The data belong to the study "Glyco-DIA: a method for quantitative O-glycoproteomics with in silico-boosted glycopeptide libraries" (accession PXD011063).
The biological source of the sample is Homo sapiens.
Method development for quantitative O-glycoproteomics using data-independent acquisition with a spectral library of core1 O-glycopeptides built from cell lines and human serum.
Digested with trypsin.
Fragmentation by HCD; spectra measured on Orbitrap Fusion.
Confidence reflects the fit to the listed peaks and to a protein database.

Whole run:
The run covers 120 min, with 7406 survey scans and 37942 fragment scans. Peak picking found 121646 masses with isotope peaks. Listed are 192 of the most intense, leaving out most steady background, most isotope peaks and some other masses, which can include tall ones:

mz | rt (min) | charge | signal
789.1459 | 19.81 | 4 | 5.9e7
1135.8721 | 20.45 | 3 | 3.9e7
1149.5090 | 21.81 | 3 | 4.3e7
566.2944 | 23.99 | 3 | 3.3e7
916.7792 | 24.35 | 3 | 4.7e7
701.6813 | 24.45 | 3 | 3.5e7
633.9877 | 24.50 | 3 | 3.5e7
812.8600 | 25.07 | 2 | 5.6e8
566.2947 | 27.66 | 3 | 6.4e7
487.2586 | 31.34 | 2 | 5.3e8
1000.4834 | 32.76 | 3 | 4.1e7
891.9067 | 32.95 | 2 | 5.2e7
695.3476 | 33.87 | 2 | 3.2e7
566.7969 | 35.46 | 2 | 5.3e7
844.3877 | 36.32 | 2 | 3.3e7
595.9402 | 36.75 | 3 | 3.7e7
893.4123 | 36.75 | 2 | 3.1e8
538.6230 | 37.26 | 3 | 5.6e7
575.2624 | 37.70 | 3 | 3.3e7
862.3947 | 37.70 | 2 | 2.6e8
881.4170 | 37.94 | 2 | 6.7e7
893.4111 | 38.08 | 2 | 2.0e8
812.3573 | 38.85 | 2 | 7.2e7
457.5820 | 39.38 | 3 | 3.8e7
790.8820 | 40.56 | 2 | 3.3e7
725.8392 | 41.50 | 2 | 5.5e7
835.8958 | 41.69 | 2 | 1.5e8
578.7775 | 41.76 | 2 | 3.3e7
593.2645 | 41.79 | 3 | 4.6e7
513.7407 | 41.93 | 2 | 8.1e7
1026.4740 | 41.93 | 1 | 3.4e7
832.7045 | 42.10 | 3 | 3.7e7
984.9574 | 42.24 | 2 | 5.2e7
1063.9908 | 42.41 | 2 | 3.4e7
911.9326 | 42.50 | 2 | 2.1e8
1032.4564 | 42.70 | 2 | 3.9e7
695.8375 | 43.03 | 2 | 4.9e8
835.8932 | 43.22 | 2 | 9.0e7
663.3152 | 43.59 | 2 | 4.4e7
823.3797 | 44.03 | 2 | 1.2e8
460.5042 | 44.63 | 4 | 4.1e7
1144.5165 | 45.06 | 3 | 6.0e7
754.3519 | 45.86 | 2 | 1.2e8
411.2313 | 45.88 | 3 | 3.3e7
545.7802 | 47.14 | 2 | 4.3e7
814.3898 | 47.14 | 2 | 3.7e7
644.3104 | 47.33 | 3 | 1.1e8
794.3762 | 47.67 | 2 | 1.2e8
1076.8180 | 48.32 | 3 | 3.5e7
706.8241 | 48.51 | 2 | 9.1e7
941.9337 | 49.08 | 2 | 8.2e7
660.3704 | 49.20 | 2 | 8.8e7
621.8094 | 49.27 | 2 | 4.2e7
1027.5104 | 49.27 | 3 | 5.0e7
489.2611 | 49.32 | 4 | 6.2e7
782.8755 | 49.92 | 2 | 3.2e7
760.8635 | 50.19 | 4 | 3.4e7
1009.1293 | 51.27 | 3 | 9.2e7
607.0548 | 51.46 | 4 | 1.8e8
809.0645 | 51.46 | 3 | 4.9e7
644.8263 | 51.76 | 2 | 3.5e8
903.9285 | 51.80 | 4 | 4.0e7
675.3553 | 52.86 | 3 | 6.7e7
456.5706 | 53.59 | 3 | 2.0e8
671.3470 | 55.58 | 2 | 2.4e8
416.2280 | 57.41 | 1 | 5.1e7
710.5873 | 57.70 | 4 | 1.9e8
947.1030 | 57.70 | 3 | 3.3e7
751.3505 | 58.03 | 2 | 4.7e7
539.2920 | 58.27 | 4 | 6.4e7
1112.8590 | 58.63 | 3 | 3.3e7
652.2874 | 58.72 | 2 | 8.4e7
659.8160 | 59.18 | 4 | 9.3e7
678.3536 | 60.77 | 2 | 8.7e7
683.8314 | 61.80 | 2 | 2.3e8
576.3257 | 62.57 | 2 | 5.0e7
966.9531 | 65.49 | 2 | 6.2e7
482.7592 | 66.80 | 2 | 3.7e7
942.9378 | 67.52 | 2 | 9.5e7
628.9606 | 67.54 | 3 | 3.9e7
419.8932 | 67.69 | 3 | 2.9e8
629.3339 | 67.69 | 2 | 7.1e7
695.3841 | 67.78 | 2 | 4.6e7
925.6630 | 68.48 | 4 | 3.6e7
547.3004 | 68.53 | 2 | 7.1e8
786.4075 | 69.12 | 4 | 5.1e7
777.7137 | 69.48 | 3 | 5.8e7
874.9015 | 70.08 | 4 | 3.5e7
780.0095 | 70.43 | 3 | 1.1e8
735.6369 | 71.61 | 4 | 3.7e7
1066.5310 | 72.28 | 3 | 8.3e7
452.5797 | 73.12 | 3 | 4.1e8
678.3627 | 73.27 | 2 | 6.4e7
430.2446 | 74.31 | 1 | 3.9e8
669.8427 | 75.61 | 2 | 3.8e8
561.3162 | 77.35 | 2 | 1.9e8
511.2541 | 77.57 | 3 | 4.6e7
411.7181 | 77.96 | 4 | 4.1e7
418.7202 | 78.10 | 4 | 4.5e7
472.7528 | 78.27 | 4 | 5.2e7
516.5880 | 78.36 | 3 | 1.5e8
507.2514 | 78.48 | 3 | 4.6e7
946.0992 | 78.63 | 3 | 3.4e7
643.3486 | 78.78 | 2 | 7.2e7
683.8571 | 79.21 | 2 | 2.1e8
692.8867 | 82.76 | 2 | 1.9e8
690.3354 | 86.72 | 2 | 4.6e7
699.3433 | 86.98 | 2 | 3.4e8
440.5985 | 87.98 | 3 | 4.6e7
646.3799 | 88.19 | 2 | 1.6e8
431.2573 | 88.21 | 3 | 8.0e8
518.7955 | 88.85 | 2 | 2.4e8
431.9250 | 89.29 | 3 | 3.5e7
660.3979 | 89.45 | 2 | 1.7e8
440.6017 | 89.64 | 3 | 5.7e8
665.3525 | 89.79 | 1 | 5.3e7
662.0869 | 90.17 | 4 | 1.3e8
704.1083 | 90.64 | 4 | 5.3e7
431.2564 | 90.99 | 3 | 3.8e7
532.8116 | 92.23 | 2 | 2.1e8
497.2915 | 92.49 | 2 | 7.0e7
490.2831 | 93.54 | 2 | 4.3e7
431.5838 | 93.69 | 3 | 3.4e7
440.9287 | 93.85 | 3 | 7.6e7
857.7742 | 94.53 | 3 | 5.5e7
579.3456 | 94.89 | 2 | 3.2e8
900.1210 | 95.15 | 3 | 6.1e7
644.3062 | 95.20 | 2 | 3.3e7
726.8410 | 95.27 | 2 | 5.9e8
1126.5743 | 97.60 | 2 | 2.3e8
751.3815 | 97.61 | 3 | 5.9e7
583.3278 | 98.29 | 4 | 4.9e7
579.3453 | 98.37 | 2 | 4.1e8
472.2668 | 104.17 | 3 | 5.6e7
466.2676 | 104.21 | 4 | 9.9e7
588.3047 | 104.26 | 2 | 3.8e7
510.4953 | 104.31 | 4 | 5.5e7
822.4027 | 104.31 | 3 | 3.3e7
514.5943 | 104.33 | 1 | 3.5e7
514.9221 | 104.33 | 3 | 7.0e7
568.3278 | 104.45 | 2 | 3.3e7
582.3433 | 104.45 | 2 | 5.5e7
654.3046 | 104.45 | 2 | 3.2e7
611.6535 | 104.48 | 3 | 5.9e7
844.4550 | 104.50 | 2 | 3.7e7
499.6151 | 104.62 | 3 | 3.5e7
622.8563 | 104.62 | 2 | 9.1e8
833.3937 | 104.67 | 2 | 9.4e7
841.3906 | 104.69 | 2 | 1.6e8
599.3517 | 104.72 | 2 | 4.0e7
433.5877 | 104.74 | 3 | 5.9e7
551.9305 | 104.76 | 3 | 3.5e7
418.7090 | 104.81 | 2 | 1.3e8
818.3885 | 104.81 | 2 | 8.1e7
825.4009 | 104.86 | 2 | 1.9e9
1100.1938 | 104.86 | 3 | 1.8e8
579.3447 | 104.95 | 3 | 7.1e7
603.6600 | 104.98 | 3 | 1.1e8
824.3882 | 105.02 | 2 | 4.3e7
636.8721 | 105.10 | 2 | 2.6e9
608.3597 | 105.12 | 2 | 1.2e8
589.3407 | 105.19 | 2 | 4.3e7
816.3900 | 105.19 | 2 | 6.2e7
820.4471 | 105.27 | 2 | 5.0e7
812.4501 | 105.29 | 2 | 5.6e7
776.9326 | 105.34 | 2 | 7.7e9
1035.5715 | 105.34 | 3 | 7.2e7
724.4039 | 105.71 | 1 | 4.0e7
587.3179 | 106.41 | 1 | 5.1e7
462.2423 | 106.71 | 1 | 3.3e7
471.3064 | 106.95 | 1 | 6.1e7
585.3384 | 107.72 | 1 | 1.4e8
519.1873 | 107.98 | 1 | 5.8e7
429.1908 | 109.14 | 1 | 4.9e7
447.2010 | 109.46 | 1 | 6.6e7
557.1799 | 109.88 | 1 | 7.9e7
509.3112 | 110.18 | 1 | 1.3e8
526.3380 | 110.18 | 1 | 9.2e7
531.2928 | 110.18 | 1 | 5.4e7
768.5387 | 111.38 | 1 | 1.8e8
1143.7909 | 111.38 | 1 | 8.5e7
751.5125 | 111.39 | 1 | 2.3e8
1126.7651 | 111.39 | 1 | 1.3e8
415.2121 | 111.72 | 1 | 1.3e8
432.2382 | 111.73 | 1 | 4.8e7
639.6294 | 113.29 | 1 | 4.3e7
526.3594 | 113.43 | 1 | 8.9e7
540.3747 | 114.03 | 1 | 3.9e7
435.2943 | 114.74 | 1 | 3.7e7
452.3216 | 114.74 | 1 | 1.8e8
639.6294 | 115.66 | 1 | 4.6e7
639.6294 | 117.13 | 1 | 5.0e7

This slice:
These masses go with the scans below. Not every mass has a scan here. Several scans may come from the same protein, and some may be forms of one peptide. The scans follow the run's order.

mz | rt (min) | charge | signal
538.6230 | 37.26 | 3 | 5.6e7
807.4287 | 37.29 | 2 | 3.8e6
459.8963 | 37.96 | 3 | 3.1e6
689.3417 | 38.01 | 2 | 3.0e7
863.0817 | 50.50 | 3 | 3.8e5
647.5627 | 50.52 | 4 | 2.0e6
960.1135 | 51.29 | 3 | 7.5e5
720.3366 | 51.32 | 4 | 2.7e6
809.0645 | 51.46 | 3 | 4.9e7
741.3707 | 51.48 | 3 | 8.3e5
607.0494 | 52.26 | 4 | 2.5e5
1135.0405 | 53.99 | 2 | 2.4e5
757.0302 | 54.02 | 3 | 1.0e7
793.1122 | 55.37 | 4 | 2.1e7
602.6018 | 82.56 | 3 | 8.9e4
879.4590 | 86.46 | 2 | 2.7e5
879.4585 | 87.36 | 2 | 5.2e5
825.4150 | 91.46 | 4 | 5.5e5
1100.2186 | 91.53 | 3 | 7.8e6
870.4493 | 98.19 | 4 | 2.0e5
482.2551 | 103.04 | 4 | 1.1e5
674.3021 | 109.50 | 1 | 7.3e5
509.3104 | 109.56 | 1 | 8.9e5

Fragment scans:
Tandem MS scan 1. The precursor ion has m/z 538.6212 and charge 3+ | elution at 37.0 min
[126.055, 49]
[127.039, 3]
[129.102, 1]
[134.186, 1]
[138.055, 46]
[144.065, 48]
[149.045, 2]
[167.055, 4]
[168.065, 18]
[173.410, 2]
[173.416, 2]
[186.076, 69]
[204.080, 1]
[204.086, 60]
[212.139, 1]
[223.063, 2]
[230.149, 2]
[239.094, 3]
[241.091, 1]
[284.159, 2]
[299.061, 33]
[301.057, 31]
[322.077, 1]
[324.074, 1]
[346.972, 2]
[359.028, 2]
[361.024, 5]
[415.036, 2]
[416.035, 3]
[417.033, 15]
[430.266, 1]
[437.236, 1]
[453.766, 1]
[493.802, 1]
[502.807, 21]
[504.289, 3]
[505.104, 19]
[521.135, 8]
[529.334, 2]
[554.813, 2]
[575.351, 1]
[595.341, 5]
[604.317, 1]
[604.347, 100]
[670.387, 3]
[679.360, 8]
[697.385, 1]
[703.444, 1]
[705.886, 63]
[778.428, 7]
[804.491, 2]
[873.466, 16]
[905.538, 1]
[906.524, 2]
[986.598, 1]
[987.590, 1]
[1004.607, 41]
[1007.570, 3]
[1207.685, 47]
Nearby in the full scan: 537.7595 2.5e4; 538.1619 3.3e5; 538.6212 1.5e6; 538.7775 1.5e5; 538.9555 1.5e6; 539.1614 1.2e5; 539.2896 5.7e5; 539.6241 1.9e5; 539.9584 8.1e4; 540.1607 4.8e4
Assignment: VTTKVSITR + O-linked sugar of composition HexNAc3 (+609.238 Da) (site open) (90%)
Source protein: Dystroglycan 1 (DAG1, Q14118)
Peak identities: 138.055 -> HexNAc fragment, 144.065 -> HexNAc fragment, 168.065 -> HexNAc-2H2O, 186.076 -> HexNAc-H2O, 204.086 -> HexNAc, 212.139 -> int(TK-H2O), 230.149 -> int(TK), 284.159 -> b_3-H2O, 430.266 -> b_4, 502.807 -> Y0++, 529.334 -> b_5, 575.351 -> y_5, 604.347 -> Y1++, 703.444 -> y_6, 804.491 -> y_7, 905.538 -> y_8, 1004.607 -> Y0, 1207.685 -> Y1

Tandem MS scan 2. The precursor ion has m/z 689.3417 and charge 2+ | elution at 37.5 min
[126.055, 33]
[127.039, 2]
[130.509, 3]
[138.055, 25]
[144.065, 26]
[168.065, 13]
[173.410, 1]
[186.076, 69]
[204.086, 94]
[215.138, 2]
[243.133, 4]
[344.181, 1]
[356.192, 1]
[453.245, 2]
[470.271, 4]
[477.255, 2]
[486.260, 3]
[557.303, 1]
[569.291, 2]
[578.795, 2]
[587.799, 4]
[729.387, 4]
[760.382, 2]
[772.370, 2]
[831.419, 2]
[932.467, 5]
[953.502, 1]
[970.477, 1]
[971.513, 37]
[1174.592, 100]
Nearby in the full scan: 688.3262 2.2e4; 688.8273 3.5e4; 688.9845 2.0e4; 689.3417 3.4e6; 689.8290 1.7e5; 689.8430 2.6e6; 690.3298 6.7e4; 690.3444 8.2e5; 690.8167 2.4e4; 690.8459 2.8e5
Assignment: LETASPPTR and O-linked sugar of composition HexNAc2 (+406.159 Da), position not fixed by the fragments (90%)
Source protein: Dystroglycan 1 (DAG1, Q14118)
Peak identities: 138.055 -> HexNAc fragment, 144.065 -> HexNAc fragment, 168.065 -> HexNAc-2H2O, 186.076 -> HexNAc-H2O, 204.086 -> HexNAc, 215.138 -> a_2, 243.133 -> b_2, 344.181 -> b_3, 356.192 -> y_3-NH3, 453.245 -> y_4-NH3, 470.271 -> y_4, 486.260 -> Y0++, 557.303 -> y_5, 587.799 -> Y1++, 729.387 -> y_7, 971.513 -> Y0, 1174.592 -> Y1

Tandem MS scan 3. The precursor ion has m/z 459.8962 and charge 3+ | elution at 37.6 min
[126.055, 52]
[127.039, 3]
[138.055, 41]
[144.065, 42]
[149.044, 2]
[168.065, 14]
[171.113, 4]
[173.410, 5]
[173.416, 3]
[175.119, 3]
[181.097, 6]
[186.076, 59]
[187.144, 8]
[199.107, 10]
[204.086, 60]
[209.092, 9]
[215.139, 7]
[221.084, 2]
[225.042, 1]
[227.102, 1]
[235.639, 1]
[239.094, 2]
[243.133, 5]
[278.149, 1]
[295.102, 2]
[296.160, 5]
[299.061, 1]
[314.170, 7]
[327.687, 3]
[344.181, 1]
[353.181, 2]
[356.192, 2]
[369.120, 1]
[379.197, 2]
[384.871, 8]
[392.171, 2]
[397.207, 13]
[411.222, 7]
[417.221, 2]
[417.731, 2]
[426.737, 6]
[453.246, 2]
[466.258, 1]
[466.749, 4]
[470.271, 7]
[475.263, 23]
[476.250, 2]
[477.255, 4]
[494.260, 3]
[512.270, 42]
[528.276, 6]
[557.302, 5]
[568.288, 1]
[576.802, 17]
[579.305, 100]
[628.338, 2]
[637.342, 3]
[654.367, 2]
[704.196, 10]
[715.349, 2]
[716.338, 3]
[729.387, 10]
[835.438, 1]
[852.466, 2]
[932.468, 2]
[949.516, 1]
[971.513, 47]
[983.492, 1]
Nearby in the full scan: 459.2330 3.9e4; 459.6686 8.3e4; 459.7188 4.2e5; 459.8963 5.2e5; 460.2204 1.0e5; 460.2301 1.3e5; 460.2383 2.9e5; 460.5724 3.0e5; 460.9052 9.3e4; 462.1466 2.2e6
Assignment: LETASPPTR + O-linked sugar of composition HexNAc2 (+406.159 Da) (site open) (90%)
Source protein: Dystroglycan 1 (DAG1, Q14118)
Peak identities: 138.055 -> HexNAc fragment, 144.065 -> HexNAc fragment, 168.065 -> HexNAc-2H2O, 171.113 -> int(PT-CO), 175.119 -> y_1, 181.097 -> int(PT-H2O), 186.076 -> HexNAc-H2O, 199.107 -> int(PT), 204.086 -> HexNAc, 215.139 -> a_2, 235.639 -> y_4++, 243.133 -> b_2, 278.149 -> int(PPT-H2O), 296.160 -> int(PPT), 344.181 -> b_3, 353.181 -> int(ASPP), 356.192 -> y_3-NH3, 397.207 -> b_4-H2O, 453.246 -> y_4-NH3, 470.271 -> y_4, 557.302 -> y_5, 628.338 -> y_6, 729.387 -> y_7, 971.513 -> Y0

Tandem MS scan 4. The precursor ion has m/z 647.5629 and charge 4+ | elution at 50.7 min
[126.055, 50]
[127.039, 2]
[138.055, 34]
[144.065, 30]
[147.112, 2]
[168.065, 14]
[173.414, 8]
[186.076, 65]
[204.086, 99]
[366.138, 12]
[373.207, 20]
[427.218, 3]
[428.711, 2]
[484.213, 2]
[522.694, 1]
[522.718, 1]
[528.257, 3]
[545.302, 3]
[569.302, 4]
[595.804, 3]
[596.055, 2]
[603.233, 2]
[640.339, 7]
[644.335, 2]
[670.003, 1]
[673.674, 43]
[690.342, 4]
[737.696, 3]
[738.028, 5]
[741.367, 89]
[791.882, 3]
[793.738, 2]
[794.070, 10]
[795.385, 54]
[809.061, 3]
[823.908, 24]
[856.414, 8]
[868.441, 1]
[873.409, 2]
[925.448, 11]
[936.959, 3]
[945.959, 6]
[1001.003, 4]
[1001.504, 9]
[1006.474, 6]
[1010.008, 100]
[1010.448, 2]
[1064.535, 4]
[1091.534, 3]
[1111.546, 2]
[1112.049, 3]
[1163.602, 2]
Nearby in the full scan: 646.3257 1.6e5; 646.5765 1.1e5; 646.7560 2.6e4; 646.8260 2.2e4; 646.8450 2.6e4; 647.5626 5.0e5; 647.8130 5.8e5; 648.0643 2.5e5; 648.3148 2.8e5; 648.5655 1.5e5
Assignment: RVPSEAPPTEVPDRDPEK with O-linked sugar of composition HexNAc2Hex1 (+568.212 Da); the site is not settled (90%)
Source protein: Dystroglycan 1 (DAG1, Q14118)
Peak identities: 138.055 -> HexNAc fragment, 144.065 -> HexNAc fragment, 147.112 -> y_1, 168.065 -> HexNAc-2H2O, 186.076 -> HexNAc-H2O, 204.086 -> HexNAc, 366.138 -> HexHexNAc, 373.207 -> y_3, 427.218 -> int(PTEV), 428.711 -> y_7++, 484.213 -> int(PDRD), 569.302 -> b_5, 640.339 -> b_6, 644.335 -> y_5, 673.674 -> Y0+++, 690.342 -> y_12++, 741.367 -> Y1+++, 823.908 -> b_15++, 856.414 -> y_7, 936.959 -> b_17++, 1010.008 -> Y0++, 1064.535 -> b_10, 1111.546 -> Y1++, 1112.049 -> Y1++ M+1, 1163.602 -> b_11

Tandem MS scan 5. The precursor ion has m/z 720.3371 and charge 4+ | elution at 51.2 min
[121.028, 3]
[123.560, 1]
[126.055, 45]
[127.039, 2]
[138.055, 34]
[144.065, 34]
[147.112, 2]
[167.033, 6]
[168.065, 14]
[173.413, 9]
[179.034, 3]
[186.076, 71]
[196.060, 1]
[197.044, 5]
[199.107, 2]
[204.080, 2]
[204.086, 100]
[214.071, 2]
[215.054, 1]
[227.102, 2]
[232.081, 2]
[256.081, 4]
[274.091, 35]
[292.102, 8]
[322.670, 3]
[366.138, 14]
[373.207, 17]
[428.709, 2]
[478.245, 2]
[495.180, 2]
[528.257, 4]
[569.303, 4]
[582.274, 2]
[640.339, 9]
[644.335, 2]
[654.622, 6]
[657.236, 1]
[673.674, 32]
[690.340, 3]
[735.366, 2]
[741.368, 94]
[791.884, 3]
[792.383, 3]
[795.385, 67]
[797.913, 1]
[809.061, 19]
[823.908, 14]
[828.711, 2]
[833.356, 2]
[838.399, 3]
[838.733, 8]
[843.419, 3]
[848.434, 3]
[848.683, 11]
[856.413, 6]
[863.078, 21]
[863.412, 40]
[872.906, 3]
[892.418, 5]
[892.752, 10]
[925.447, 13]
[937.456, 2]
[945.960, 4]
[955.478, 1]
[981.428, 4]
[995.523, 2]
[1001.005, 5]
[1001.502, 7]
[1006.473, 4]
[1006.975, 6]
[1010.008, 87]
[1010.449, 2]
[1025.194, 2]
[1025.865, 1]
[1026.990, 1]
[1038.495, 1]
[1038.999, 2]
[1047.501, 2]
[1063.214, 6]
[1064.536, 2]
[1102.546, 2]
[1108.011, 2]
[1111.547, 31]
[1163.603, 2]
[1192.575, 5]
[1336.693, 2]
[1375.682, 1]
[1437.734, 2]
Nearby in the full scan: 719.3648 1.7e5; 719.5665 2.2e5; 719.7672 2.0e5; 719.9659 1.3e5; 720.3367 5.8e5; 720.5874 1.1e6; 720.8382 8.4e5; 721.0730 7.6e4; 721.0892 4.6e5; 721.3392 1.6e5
Assignment: RVPSEAPPTEVPDRDPEK, carrying O-linked sugar of composition HexNAc2Hex1NeuAc1 (+859.307 Da) at an undetermined site (90%)
Source protein: Dystroglycan 1 (DAG1, Q14118)
Peak identities: 138.055 -> HexNAc fragment, 144.065 -> HexNAc fragment, 147.112 -> y_1, 168.065 -> HexNAc-2H2O, 186.076 -> HexNAc-H2O, 199.107 -> int(PT), 204.086 -> HexNAc, 227.102 -> int(PE), 274.091 -> NeuAc-H2O, 292.102 -> NeuAc, 322.670 -> y_5++, 366.138 -> HexHexNAc, 373.207 -> y_3, 428.709 -> y_7++, 478.245 -> y_8++, 569.303 -> b_5, 640.339 -> b_6, 644.335 -> y_5, 657.236 -> HexHexNAcNeuAc, 673.674 -> Y0+++, 690.340 -> y_12++, 741.368 -> Y1+++, 823.908 -> b_15++, 838.399 -> y_7-H2O, 856.413 -> y_7, 955.478 -> y_8, 1010.008 -> Y0++, 1047.501 -> b_10-NH3, 1064.536 -> b_10, 1111.547 -> Y1++, 1163.603 -> b_11, 1375.682 -> b_13

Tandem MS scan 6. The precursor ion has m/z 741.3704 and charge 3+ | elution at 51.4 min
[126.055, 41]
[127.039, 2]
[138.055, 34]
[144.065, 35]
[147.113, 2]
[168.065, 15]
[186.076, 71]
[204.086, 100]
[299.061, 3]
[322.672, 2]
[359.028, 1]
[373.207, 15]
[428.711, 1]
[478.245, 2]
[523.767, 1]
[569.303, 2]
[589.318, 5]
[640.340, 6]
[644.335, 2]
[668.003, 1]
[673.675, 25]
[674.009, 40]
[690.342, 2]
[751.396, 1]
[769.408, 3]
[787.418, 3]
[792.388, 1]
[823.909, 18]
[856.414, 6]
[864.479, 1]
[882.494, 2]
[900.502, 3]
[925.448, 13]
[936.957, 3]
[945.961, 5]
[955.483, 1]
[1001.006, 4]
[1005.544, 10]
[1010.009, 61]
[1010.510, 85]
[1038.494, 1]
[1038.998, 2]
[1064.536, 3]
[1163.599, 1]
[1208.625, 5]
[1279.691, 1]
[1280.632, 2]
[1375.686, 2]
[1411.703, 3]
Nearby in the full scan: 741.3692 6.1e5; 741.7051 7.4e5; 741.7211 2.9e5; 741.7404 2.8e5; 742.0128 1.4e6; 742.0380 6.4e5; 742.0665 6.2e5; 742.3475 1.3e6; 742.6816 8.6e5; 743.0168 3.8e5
Assignment: RVPSEAPPTEVPDRDPEK with O-linked sugar of composition HexNAc1 (+203.079 Da) (unlocalised) (90%)
Source protein: Dystroglycan 1 (DAG1, Q14118)
Peak identities: 138.055 -> HexNAc fragment, 144.065 -> HexNAc fragment, 147.113 -> y_1, 168.065 -> HexNAc-2H2O, 186.076 -> HexNAc-H2O, 204.086 -> HexNAc, 322.672 -> y_5++, 373.207 -> y_3, 428.711 -> y_7++, 478.245 -> y_8++, 523.767 -> b_10-H2O++, 569.303 -> b_5, 640.340 -> b_6, 644.335 -> y_5, 673.675 -> Y0+++, 674.009 -> Y0+++ M+1, 690.342 -> y_12++, 823.909 -> b_15++, 856.414 -> y_7, 936.957 -> b_17++, 955.483 -> y_8, 1010.009 -> Y0++, 1010.510 -> Y0++ M+1, 1064.536 -> b_10, 1163.599 -> b_11, 1375.686 -> b_13

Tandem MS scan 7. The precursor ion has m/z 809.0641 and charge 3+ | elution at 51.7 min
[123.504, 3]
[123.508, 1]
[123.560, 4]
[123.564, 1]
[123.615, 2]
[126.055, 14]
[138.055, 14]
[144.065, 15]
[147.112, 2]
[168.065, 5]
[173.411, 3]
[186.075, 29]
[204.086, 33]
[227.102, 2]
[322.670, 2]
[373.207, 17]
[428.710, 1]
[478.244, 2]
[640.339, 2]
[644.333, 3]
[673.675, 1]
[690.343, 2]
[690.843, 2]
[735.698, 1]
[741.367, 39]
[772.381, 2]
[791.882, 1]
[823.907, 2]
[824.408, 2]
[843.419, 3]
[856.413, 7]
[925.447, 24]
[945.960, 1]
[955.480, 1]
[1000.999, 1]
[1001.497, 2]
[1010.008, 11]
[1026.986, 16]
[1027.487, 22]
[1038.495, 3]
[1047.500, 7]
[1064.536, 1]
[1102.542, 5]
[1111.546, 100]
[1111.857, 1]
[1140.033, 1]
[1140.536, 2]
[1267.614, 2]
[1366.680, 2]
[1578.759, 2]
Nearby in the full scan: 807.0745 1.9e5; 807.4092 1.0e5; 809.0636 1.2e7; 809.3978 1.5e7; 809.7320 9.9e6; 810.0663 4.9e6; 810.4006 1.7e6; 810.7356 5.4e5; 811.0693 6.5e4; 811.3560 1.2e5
Assignment: no confident match

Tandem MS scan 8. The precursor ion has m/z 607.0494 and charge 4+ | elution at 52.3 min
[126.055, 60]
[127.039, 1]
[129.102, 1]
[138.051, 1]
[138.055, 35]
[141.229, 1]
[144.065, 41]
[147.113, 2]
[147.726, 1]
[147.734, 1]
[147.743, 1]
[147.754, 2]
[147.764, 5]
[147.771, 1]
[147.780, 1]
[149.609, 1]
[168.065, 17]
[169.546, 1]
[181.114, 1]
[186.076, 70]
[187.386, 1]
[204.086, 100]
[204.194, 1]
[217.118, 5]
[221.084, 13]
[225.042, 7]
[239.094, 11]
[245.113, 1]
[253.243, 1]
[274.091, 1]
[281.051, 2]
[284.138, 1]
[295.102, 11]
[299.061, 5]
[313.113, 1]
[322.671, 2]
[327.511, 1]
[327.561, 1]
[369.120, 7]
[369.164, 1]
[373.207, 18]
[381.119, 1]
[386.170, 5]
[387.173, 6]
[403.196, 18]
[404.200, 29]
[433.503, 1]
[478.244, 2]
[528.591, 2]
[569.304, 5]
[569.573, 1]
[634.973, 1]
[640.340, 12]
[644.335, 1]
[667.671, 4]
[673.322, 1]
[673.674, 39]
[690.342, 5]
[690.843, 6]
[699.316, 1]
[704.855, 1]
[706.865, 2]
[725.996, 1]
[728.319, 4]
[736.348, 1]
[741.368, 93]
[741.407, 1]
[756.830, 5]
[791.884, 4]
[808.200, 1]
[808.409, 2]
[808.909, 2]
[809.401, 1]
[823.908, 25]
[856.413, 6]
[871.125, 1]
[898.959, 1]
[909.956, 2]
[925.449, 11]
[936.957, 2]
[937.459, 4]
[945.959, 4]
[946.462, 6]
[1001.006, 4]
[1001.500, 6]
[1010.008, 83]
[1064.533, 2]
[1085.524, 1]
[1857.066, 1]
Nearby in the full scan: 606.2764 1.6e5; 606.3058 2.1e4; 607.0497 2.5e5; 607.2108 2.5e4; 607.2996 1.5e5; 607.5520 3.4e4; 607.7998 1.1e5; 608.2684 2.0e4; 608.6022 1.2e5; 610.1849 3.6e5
Assignment: RVPSEAPPTEVPDRDPEK with O-linked sugar of composition HexNAc2 (+406.159 Da); the site is not settled (90%)
Source protein: Dystroglycan 1 (DAG1, Q14118)
Peak identities: 129.102 -> y_1-H2O, 138.055 -> HexNAc fragment, 144.065 -> HexNAc fragment, 147.113 -> y_1, 168.065 -> HexNAc-2H2O, 186.076 -> HexNAc-H2O, 204.086 -> HexNAc, 322.671 -> y_5++, 373.207 -> y_3, 478.244 -> y_8++, 569.304 -> b_5, 640.340 -> b_6, 644.335 -> y_5, 673.674 -> Y0+++, 690.342 -> y_12++, 690.843 -> y_12++ M+1, 741.368 -> Y1+++, 823.908 -> b_15++, 856.413 -> y_7, 936.957 -> b_17++, 1010.008 -> Y0++, 1064.533 -> b_10

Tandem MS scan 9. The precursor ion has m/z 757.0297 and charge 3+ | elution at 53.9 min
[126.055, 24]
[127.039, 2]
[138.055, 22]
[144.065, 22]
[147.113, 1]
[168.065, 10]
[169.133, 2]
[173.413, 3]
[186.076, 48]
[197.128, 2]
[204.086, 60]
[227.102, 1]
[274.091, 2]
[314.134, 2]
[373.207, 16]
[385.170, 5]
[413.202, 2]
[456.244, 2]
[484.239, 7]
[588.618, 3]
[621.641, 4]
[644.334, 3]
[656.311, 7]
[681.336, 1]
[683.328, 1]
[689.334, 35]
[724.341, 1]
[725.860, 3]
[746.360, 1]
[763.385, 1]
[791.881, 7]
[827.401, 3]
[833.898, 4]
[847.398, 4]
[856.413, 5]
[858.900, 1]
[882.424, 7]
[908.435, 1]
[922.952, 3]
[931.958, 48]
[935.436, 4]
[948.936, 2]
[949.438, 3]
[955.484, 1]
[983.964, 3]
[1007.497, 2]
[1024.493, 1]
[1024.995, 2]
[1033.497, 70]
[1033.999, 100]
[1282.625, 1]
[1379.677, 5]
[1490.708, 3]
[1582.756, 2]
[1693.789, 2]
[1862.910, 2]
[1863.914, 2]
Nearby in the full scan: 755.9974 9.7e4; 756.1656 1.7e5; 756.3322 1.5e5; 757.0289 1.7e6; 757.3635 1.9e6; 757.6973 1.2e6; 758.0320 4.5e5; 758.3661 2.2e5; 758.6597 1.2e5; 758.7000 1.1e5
Assignment: VPSEAPPTEVPDRDPEK with O-linked sugar of composition HexNAc2 (+406.159 Da) (unlocalised) (90%)
Source protein: Dystroglycan 1 (DAG1, Q14118)
Peak identities: 138.055 -> HexNAc fragment, 144.065 -> HexNAc fragment, 147.113 -> y_1, 168.065 -> HexNAc-2H2O, 169.133 -> a_2, 186.076 -> HexNAc-H2O, 197.128 -> b_2, 204.086 -> HexNAc, 227.102 -> int(PE), 314.134 -> int(PSE), 373.207 -> y_3, 385.170 -> int(PSEA), 413.202 -> b_4, 456.244 -> a_5, 484.239 -> b_5, 588.618 -> y_16+++, 621.641 -> Y0+++, 644.334 -> y_5, 681.336 -> y_12-H2O++, 689.334 -> Y1+++, 725.860 -> y_13++, 833.898 -> y_15++, 856.413 -> y_7, 858.900 -> b_16++, 882.424 -> y_16++, 908.435 -> b_9, 931.958 -> Y0++, 955.484 -> y_8, 1007.497 -> b_10, 1033.497 -> Y1++, 1033.999 -> Y1++ M+1, 1282.625 -> y_11, 1379.677 -> y_12, 1490.708 -> b_14, 1862.910 -> Y0, 1863.914 -> Y0 M+1

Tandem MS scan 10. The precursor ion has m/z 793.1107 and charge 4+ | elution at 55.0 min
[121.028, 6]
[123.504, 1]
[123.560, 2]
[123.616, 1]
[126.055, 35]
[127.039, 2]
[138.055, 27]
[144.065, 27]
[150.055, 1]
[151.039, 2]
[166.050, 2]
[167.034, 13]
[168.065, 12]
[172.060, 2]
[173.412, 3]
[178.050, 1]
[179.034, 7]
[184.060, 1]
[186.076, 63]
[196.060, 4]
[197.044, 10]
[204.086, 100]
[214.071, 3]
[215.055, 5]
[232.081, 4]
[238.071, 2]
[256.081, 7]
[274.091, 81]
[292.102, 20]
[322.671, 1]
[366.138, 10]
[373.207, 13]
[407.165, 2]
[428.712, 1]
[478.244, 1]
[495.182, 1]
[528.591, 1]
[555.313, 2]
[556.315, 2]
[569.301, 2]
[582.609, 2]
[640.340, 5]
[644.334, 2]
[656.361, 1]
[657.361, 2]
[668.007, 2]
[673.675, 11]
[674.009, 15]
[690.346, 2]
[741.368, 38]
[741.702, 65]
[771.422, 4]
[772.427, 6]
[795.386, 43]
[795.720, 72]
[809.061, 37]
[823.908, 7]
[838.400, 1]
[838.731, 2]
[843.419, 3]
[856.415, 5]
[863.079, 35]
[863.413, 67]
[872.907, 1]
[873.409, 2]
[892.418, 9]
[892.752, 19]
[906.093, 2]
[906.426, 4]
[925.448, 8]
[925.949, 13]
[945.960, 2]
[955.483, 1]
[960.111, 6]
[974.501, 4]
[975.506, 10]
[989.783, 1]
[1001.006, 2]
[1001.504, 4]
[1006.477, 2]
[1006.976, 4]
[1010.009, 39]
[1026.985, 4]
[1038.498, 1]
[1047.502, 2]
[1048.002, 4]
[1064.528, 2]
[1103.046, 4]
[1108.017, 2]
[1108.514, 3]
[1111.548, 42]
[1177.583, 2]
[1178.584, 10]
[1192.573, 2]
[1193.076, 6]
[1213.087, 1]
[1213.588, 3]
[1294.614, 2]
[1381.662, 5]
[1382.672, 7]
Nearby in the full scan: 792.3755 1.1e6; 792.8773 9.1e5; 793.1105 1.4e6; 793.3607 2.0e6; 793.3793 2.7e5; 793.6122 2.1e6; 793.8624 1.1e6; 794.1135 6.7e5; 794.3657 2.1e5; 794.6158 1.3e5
Assignment: unidentified

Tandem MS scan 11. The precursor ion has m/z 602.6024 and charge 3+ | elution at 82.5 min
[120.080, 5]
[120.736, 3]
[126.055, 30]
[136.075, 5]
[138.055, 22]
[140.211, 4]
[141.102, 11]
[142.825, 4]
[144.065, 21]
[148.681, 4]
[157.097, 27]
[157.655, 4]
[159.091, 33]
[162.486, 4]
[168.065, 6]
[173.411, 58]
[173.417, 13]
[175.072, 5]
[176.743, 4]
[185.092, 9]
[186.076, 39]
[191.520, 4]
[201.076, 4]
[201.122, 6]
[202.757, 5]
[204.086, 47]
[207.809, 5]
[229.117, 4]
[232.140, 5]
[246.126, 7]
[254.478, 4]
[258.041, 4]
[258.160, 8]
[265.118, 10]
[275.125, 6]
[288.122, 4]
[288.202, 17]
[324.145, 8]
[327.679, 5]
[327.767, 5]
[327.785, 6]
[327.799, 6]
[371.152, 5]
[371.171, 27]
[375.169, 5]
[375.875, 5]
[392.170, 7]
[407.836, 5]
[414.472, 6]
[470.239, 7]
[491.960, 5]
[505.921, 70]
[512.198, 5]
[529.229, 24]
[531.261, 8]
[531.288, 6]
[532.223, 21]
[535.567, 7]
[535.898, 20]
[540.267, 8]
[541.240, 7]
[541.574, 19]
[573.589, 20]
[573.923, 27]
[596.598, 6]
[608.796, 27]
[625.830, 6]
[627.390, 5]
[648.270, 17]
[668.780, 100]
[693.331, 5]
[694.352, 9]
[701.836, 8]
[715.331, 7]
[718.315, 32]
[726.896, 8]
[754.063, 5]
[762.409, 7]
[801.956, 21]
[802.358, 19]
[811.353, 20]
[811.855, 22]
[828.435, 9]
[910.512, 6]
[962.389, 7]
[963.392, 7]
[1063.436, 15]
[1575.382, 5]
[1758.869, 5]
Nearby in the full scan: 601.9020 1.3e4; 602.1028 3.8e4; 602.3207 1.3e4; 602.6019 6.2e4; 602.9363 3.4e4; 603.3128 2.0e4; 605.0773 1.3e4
Assignment: SPWVC(+57.02)LTC(+57.02)SSVHC(+57.02)GR (99%)
Source protein: Ubiquitin carboxyl-terminal hydrolase 3 (USP3, Q9Y6I4)
Peak identities: 157.097 -> a_2, 159.091 -> imm. W, 185.092 -> b_2, 232.140 -> y_2, 265.118 -> y_4++, 371.171 -> b_3, 375.169 -> int(C(+57.02)LT), 392.170 -> y_3, 470.239 -> b_4, 512.198 -> y_4-NH3, 529.229 -> y_4, 532.223 -> y_9++, 541.240 -> y_13+++, 573.589 -> y_14+++, 573.923 -> y_14+++ M+1, 596.598 -> p-H2O+++, 668.780 -> y_11++, 715.331 -> y_6, 718.315 -> y_12++, 802.358 -> y_7, 811.353 -> y_13++, 811.855 -> y_13++ M+1, 962.389 -> y_8, 963.392 -> y_8 M+1, 1063.436 -> y_9

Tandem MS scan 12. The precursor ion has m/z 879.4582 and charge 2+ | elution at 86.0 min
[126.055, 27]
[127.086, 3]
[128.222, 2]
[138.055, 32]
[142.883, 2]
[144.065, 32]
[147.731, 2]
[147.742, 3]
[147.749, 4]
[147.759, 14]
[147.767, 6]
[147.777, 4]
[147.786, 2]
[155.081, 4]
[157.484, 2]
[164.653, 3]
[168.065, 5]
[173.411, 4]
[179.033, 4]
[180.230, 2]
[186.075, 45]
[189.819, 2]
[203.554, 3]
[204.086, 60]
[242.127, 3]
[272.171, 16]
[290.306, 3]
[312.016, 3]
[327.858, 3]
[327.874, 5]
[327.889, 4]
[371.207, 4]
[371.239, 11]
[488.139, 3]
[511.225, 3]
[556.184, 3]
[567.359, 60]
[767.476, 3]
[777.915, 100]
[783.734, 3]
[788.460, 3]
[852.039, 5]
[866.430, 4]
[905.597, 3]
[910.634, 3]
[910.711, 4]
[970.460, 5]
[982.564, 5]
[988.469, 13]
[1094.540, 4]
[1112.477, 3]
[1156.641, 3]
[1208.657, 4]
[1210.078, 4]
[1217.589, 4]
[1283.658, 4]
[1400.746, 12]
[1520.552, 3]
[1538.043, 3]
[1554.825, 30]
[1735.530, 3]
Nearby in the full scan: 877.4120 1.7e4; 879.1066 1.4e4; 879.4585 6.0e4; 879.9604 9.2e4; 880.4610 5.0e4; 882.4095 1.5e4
Assignment: GPPFSSSQSIPVVPR and O-linked sugar of composition HexNAc1 (+203.079 Da), position not fixed by the fragments (90%)
Source protein: Adhesion G-protein coupled receptor G2 (ADGRG2, Q8IZP9)
Peak identities: 127.086 -> a_2, 138.055 -> HexNAc fragment, 144.065 -> HexNAc fragment, 155.081 -> b_2, 168.065 -> HexNAc-2H2O, 186.075 -> HexNAc-H2O, 204.086 -> HexNAc, 272.171 -> y_2, 371.239 -> y_3, 567.359 -> y_5, 767.476 -> y_7, 777.915 -> Y0++, 970.460 -> b_10-H2O, 982.564 -> y_9, 988.469 -> b_10, 1283.658 -> b_13, 1400.746 -> y_13, 1554.825 -> Y0

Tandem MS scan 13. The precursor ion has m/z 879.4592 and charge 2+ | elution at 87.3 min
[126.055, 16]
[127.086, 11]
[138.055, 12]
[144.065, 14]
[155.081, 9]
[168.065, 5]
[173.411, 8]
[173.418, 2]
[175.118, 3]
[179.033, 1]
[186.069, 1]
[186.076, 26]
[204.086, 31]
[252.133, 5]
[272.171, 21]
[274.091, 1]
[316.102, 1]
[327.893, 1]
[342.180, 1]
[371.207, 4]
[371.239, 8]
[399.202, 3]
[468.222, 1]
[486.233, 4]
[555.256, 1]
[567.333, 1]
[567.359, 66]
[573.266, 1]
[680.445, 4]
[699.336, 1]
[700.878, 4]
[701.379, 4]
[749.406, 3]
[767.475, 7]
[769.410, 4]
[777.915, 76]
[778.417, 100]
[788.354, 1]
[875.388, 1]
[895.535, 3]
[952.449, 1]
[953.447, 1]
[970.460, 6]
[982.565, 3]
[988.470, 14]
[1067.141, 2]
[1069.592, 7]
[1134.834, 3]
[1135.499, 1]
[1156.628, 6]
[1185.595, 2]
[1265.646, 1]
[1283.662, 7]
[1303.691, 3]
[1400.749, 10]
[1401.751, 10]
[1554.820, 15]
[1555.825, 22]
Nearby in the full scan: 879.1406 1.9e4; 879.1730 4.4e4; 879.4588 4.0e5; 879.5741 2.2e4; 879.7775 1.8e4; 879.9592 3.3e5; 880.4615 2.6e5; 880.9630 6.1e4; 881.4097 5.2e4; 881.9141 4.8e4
Assignment: GPPFSSSQSIPVVPR with O-linked sugar of composition HexNAc1 (+203.079 Da); the site is not settled (90%)
Source protein: Adhesion G-protein coupled receptor G2 (ADGRG2, Q8IZP9)
Peak identities: 127.086 -> a_2, 138.055 -> HexNAc fragment, 144.065 -> HexNAc fragment, 155.081 -> b_2, 168.065 -> HexNAc-2H2O, 175.118 -> y_1, 186.076 -> HexNAc-H2O, 204.086 -> HexNAc, 252.133 -> b_3, 272.171 -> y_2, 342.180 -> int(PPF), 371.207 -> a_4, 371.239 -> y_3, 399.202 -> b_4, 468.222 -> b_5-H2O, 486.233 -> b_5, 555.256 -> b_6-H2O, 567.359 -> y_5, 573.266 -> b_6, 680.445 -> y_6, 700.878 -> y_13++, 701.379 -> y_13++ M+1, 749.406 -> y_14++, 767.475 -> y_7, 777.915 -> Y0++, 778.417 -> Y0++ M+1, 788.354 -> b_8, 875.388 -> b_9, 895.535 -> y_8, 970.460 -> b_10-H2O, 982.565 -> y_9, 988.470 -> b_10, 1069.592 -> y_10, 1156.628 -> y_11, 1265.646 -> b_13-H2O, 1283.662 -> b_13, 1303.691 -> y_12, 1400.749 -> y_13, 1401.751 -> y_13 M+1, 1554.820 -> Y0, 1555.825 -> Y0 M+1

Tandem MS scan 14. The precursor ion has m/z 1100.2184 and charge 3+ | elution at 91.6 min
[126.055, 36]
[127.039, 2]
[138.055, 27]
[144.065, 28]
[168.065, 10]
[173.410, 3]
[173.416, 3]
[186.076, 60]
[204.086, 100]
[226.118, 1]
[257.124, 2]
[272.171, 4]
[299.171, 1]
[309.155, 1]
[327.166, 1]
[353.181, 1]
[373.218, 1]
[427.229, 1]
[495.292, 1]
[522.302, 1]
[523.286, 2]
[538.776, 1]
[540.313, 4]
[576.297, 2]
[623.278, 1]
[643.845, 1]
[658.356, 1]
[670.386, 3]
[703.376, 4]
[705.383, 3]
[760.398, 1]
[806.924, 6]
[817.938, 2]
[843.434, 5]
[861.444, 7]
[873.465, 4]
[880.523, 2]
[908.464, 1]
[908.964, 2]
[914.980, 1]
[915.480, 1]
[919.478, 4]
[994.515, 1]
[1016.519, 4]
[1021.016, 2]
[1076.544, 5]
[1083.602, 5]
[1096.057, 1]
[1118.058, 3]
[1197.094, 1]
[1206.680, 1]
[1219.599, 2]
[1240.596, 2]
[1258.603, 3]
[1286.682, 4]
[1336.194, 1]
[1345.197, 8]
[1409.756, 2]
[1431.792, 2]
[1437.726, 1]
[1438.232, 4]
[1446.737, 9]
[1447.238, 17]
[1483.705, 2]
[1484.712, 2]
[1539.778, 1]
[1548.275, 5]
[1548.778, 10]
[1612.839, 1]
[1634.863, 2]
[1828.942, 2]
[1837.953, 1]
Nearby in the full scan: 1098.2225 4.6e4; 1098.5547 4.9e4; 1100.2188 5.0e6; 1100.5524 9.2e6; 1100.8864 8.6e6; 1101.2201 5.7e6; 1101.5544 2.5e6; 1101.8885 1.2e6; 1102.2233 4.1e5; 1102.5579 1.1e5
Assignment: GIQQLYGTPDGQPQPTQPLPTVTPR and O-linked sugar of composition HexNAc3 (+609.238 Da), position not fixed by the fragments (90%)
Source protein: Matrix metalloproteinase-15 (MMP15, P51511)
Peak identities: 138.055 -> HexNAc fragment, 144.065 -> HexNAc fragment, 168.065 -> HexNAc-2H2O, 186.076 -> HexNAc-H2O, 204.086 -> HexNAc, 226.118 -> int(QP), 257.124 -> int(QQ), 272.171 -> y_2, 299.171 -> b_3, 309.155 -> int(QPT-H2O), 327.166 -> int(QPT), 373.218 -> y_3, 427.229 -> b_4, 522.302 -> b_5-H2O, 523.286 -> b_5-NH3, 540.313 -> b_5, 623.278 -> int(PDGQPQ), 670.386 -> y_6, 703.376 -> b_6, 760.398 -> b_7, 843.434 -> b_8-H2O, 861.444 -> b_8, 880.523 -> y_8, 914.980 -> y_17++, 915.480 -> y_17++ M+1, 1206.680 -> y_11, 1240.596 -> b_12-H2O, 1258.603 -> b_12, 1345.197 -> Y0++, 1431.792 -> y_13, 1446.737 -> Y1++, 1447.238 -> Y1++ M+1, 1483.705 -> b_14, 1484.712 -> b_14 M+1, 1828.942 -> y_17

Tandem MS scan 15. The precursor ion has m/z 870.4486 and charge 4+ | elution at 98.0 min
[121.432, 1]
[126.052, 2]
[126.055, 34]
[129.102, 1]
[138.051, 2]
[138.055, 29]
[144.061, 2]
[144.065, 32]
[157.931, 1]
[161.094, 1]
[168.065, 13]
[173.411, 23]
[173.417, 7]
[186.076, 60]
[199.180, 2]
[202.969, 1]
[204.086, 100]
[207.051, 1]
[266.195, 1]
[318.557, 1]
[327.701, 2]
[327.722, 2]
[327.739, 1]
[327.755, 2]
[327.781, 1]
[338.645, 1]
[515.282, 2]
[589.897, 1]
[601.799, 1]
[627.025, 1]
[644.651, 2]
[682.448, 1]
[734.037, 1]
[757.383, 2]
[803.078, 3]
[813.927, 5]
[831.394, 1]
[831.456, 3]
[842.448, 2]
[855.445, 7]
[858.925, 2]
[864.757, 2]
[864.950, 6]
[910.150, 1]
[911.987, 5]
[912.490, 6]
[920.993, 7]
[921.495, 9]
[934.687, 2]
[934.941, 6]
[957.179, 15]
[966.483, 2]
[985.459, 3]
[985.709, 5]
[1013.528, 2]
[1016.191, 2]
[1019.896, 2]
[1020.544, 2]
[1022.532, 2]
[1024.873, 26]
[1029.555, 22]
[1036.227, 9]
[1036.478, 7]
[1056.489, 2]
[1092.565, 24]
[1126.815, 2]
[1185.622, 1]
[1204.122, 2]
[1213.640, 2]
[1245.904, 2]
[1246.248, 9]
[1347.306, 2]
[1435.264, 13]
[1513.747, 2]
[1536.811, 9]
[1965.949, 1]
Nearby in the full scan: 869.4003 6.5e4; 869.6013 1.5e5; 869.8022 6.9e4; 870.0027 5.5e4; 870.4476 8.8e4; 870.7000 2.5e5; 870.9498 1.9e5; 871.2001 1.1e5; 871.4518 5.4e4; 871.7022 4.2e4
Assignment: no confident match

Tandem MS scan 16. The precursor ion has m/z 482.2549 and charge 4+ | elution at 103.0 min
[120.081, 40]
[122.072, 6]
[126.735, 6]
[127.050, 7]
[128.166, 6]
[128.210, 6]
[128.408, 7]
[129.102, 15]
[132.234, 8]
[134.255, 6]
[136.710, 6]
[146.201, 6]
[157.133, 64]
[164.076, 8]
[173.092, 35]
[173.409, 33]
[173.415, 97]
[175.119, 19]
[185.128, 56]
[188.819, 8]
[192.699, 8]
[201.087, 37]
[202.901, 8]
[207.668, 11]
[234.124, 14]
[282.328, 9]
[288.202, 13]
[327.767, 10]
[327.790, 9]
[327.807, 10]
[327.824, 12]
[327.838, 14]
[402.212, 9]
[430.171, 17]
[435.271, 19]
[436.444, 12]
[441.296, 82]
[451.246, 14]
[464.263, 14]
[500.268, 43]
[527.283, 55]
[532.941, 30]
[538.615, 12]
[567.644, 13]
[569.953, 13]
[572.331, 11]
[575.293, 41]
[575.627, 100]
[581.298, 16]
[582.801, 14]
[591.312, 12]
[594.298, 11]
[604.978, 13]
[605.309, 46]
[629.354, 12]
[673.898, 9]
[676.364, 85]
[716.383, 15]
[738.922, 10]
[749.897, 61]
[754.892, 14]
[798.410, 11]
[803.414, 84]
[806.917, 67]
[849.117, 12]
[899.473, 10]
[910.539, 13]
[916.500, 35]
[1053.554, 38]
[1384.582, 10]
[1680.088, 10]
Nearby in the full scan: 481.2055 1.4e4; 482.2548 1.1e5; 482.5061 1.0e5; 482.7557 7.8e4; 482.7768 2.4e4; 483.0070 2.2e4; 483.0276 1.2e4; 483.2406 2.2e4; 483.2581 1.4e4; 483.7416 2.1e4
Assignment: IAQ(+0.98)NFGLQHLSSGHFLR (60%); else IAQN(+0.98)FGLQHLSSGHFLR (35%)
Source protein: Adenylate kinase 4, mitochondrial (AK4, P27144)
Peak identities for the first candidate: 120.081 -> imm. F, 157.133 -> a_2, 173.092 -> int(AQ(+0.98)-CO), 175.119 -> y_1, 185.128 -> b_2, 201.087 -> int(AQ(+0.98)), 288.202 -> y_2, 402.212 -> y_7++, 435.271 -> y_3, 451.246 -> y_12+++, 500.268 -> y_13+++, 527.283 -> y_9++, 572.331 -> y_4, 581.298 -> y_15+++, 582.801 -> y_10-NH3++, 591.312 -> y_10++, 604.978 -> y_16+++, 629.354 -> y_5, 676.364 -> y_12++, 716.383 -> y_6, 749.897 -> y_13++, 798.410 -> y_14-NH3++, 803.414 -> y_7, 806.917 -> y_14++, 899.473 -> y_8-NH3, 916.500 -> y_8, 1053.554 -> y_9

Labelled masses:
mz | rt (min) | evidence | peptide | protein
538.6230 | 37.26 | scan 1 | VTTKVSITR with O-linked sugar of composition HexNAc3 (+609.238 Da) (unlocalised) | DAG1
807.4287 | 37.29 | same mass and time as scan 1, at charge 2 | VTTKVSITR with O-linked sugar of composition HexNAc3 (+609.238 Da) (unlocalised) | DAG1
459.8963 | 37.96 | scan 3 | LETASPPTR plus O-linked sugar of composition HexNAc2 (+406.159 Da), site not determined | DAG1
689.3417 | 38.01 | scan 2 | LETASPPTR with O-linked sugar of composition HexNAc2 (+406.159 Da); the site is not settled | DAG1
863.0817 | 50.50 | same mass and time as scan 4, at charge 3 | RVPSEAPPTEVPDRDPEK + O-linked sugar of composition HexNAc2Hex1 (+568.212 Da) (site open) | DAG1
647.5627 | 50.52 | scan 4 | RVPSEAPPTEVPDRDPEK and O-linked sugar of composition HexNAc2Hex1 (+568.212 Da), position not fixed by the fragments | DAG1
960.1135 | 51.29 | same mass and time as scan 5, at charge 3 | RVPSEAPPTEVPDRDPEK + O-linked sugar of composition HexNAc2Hex1NeuAc1 (+859.307 Da) (site open) | DAG1
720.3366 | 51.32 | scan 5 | RVPSEAPPTEVPDRDPEK with O-linked sugar of composition HexNAc2Hex1NeuAc1 (+859.307 Da); the site is not settled | DAG1
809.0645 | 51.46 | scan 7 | unlabelled | -
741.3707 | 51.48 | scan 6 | RVPSEAPPTEVPDRDPEK and O-linked sugar of composition HexNAc1 (+203.079 Da), position not fixed by the fragments | DAG1
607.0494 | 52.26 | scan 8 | RVPSEAPPTEVPDRDPEK with O-linked sugar of composition HexNAc2 (+406.159 Da) (unlocalised) | DAG1
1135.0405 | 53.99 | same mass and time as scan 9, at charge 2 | VPSEAPPTEVPDRDPEK, carrying O-linked sugar of composition HexNAc2 (+406.159 Da) at an undetermined site | DAG1
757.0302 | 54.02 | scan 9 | VPSEAPPTEVPDRDPEK with O-linked sugar of composition HexNAc2 (+406.159 Da); the site is not settled | DAG1
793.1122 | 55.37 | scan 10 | unlabelled | -
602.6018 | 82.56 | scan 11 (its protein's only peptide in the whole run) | SPWVC(+57.02)LTC(+57.02)SSVHC(+57.02)GR | USP3 (rests on one peptide)
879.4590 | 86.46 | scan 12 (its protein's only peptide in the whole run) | GPPFSSSQSIPVVPR, carrying O-linked sugar of composition HexNAc1 (+203.079 Da) at an undetermined site | ADGRG2 (rests on one peptide)
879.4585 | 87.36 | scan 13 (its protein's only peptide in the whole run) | GPPFSSSQSIPVVPR + O-linked sugar of composition HexNAc1 (+203.079 Da) (site open) | ADGRG2 (rests on one peptide)
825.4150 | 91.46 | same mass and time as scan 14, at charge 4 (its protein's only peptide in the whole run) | GIQQLYGTPDGQPQPTQPLPTVTPR + O-linked sugar of composition HexNAc3 (+609.238 Da) (site open) | MMP15 (rests on one peptide)
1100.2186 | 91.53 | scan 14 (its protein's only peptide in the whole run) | GIQQLYGTPDGQPQPTQPLPTVTPR plus O-linked sugar of composition HexNAc3 (+609.238 Da), site not determined | MMP15 (rests on one peptide)
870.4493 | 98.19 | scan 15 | unlabelled | -
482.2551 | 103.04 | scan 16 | IAQ(+0.98)NFGLQHLSSGHFLR (site uncertain) | AK4
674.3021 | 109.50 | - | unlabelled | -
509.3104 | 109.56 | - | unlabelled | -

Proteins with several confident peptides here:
- Scans 1, 2, 3, 4, 5, 6, 8 and 9: 4 peptides of Dystroglycan 1 (DAG1, Q14118). These scans cover residues 462-479 and 726-743 of its 895 residues.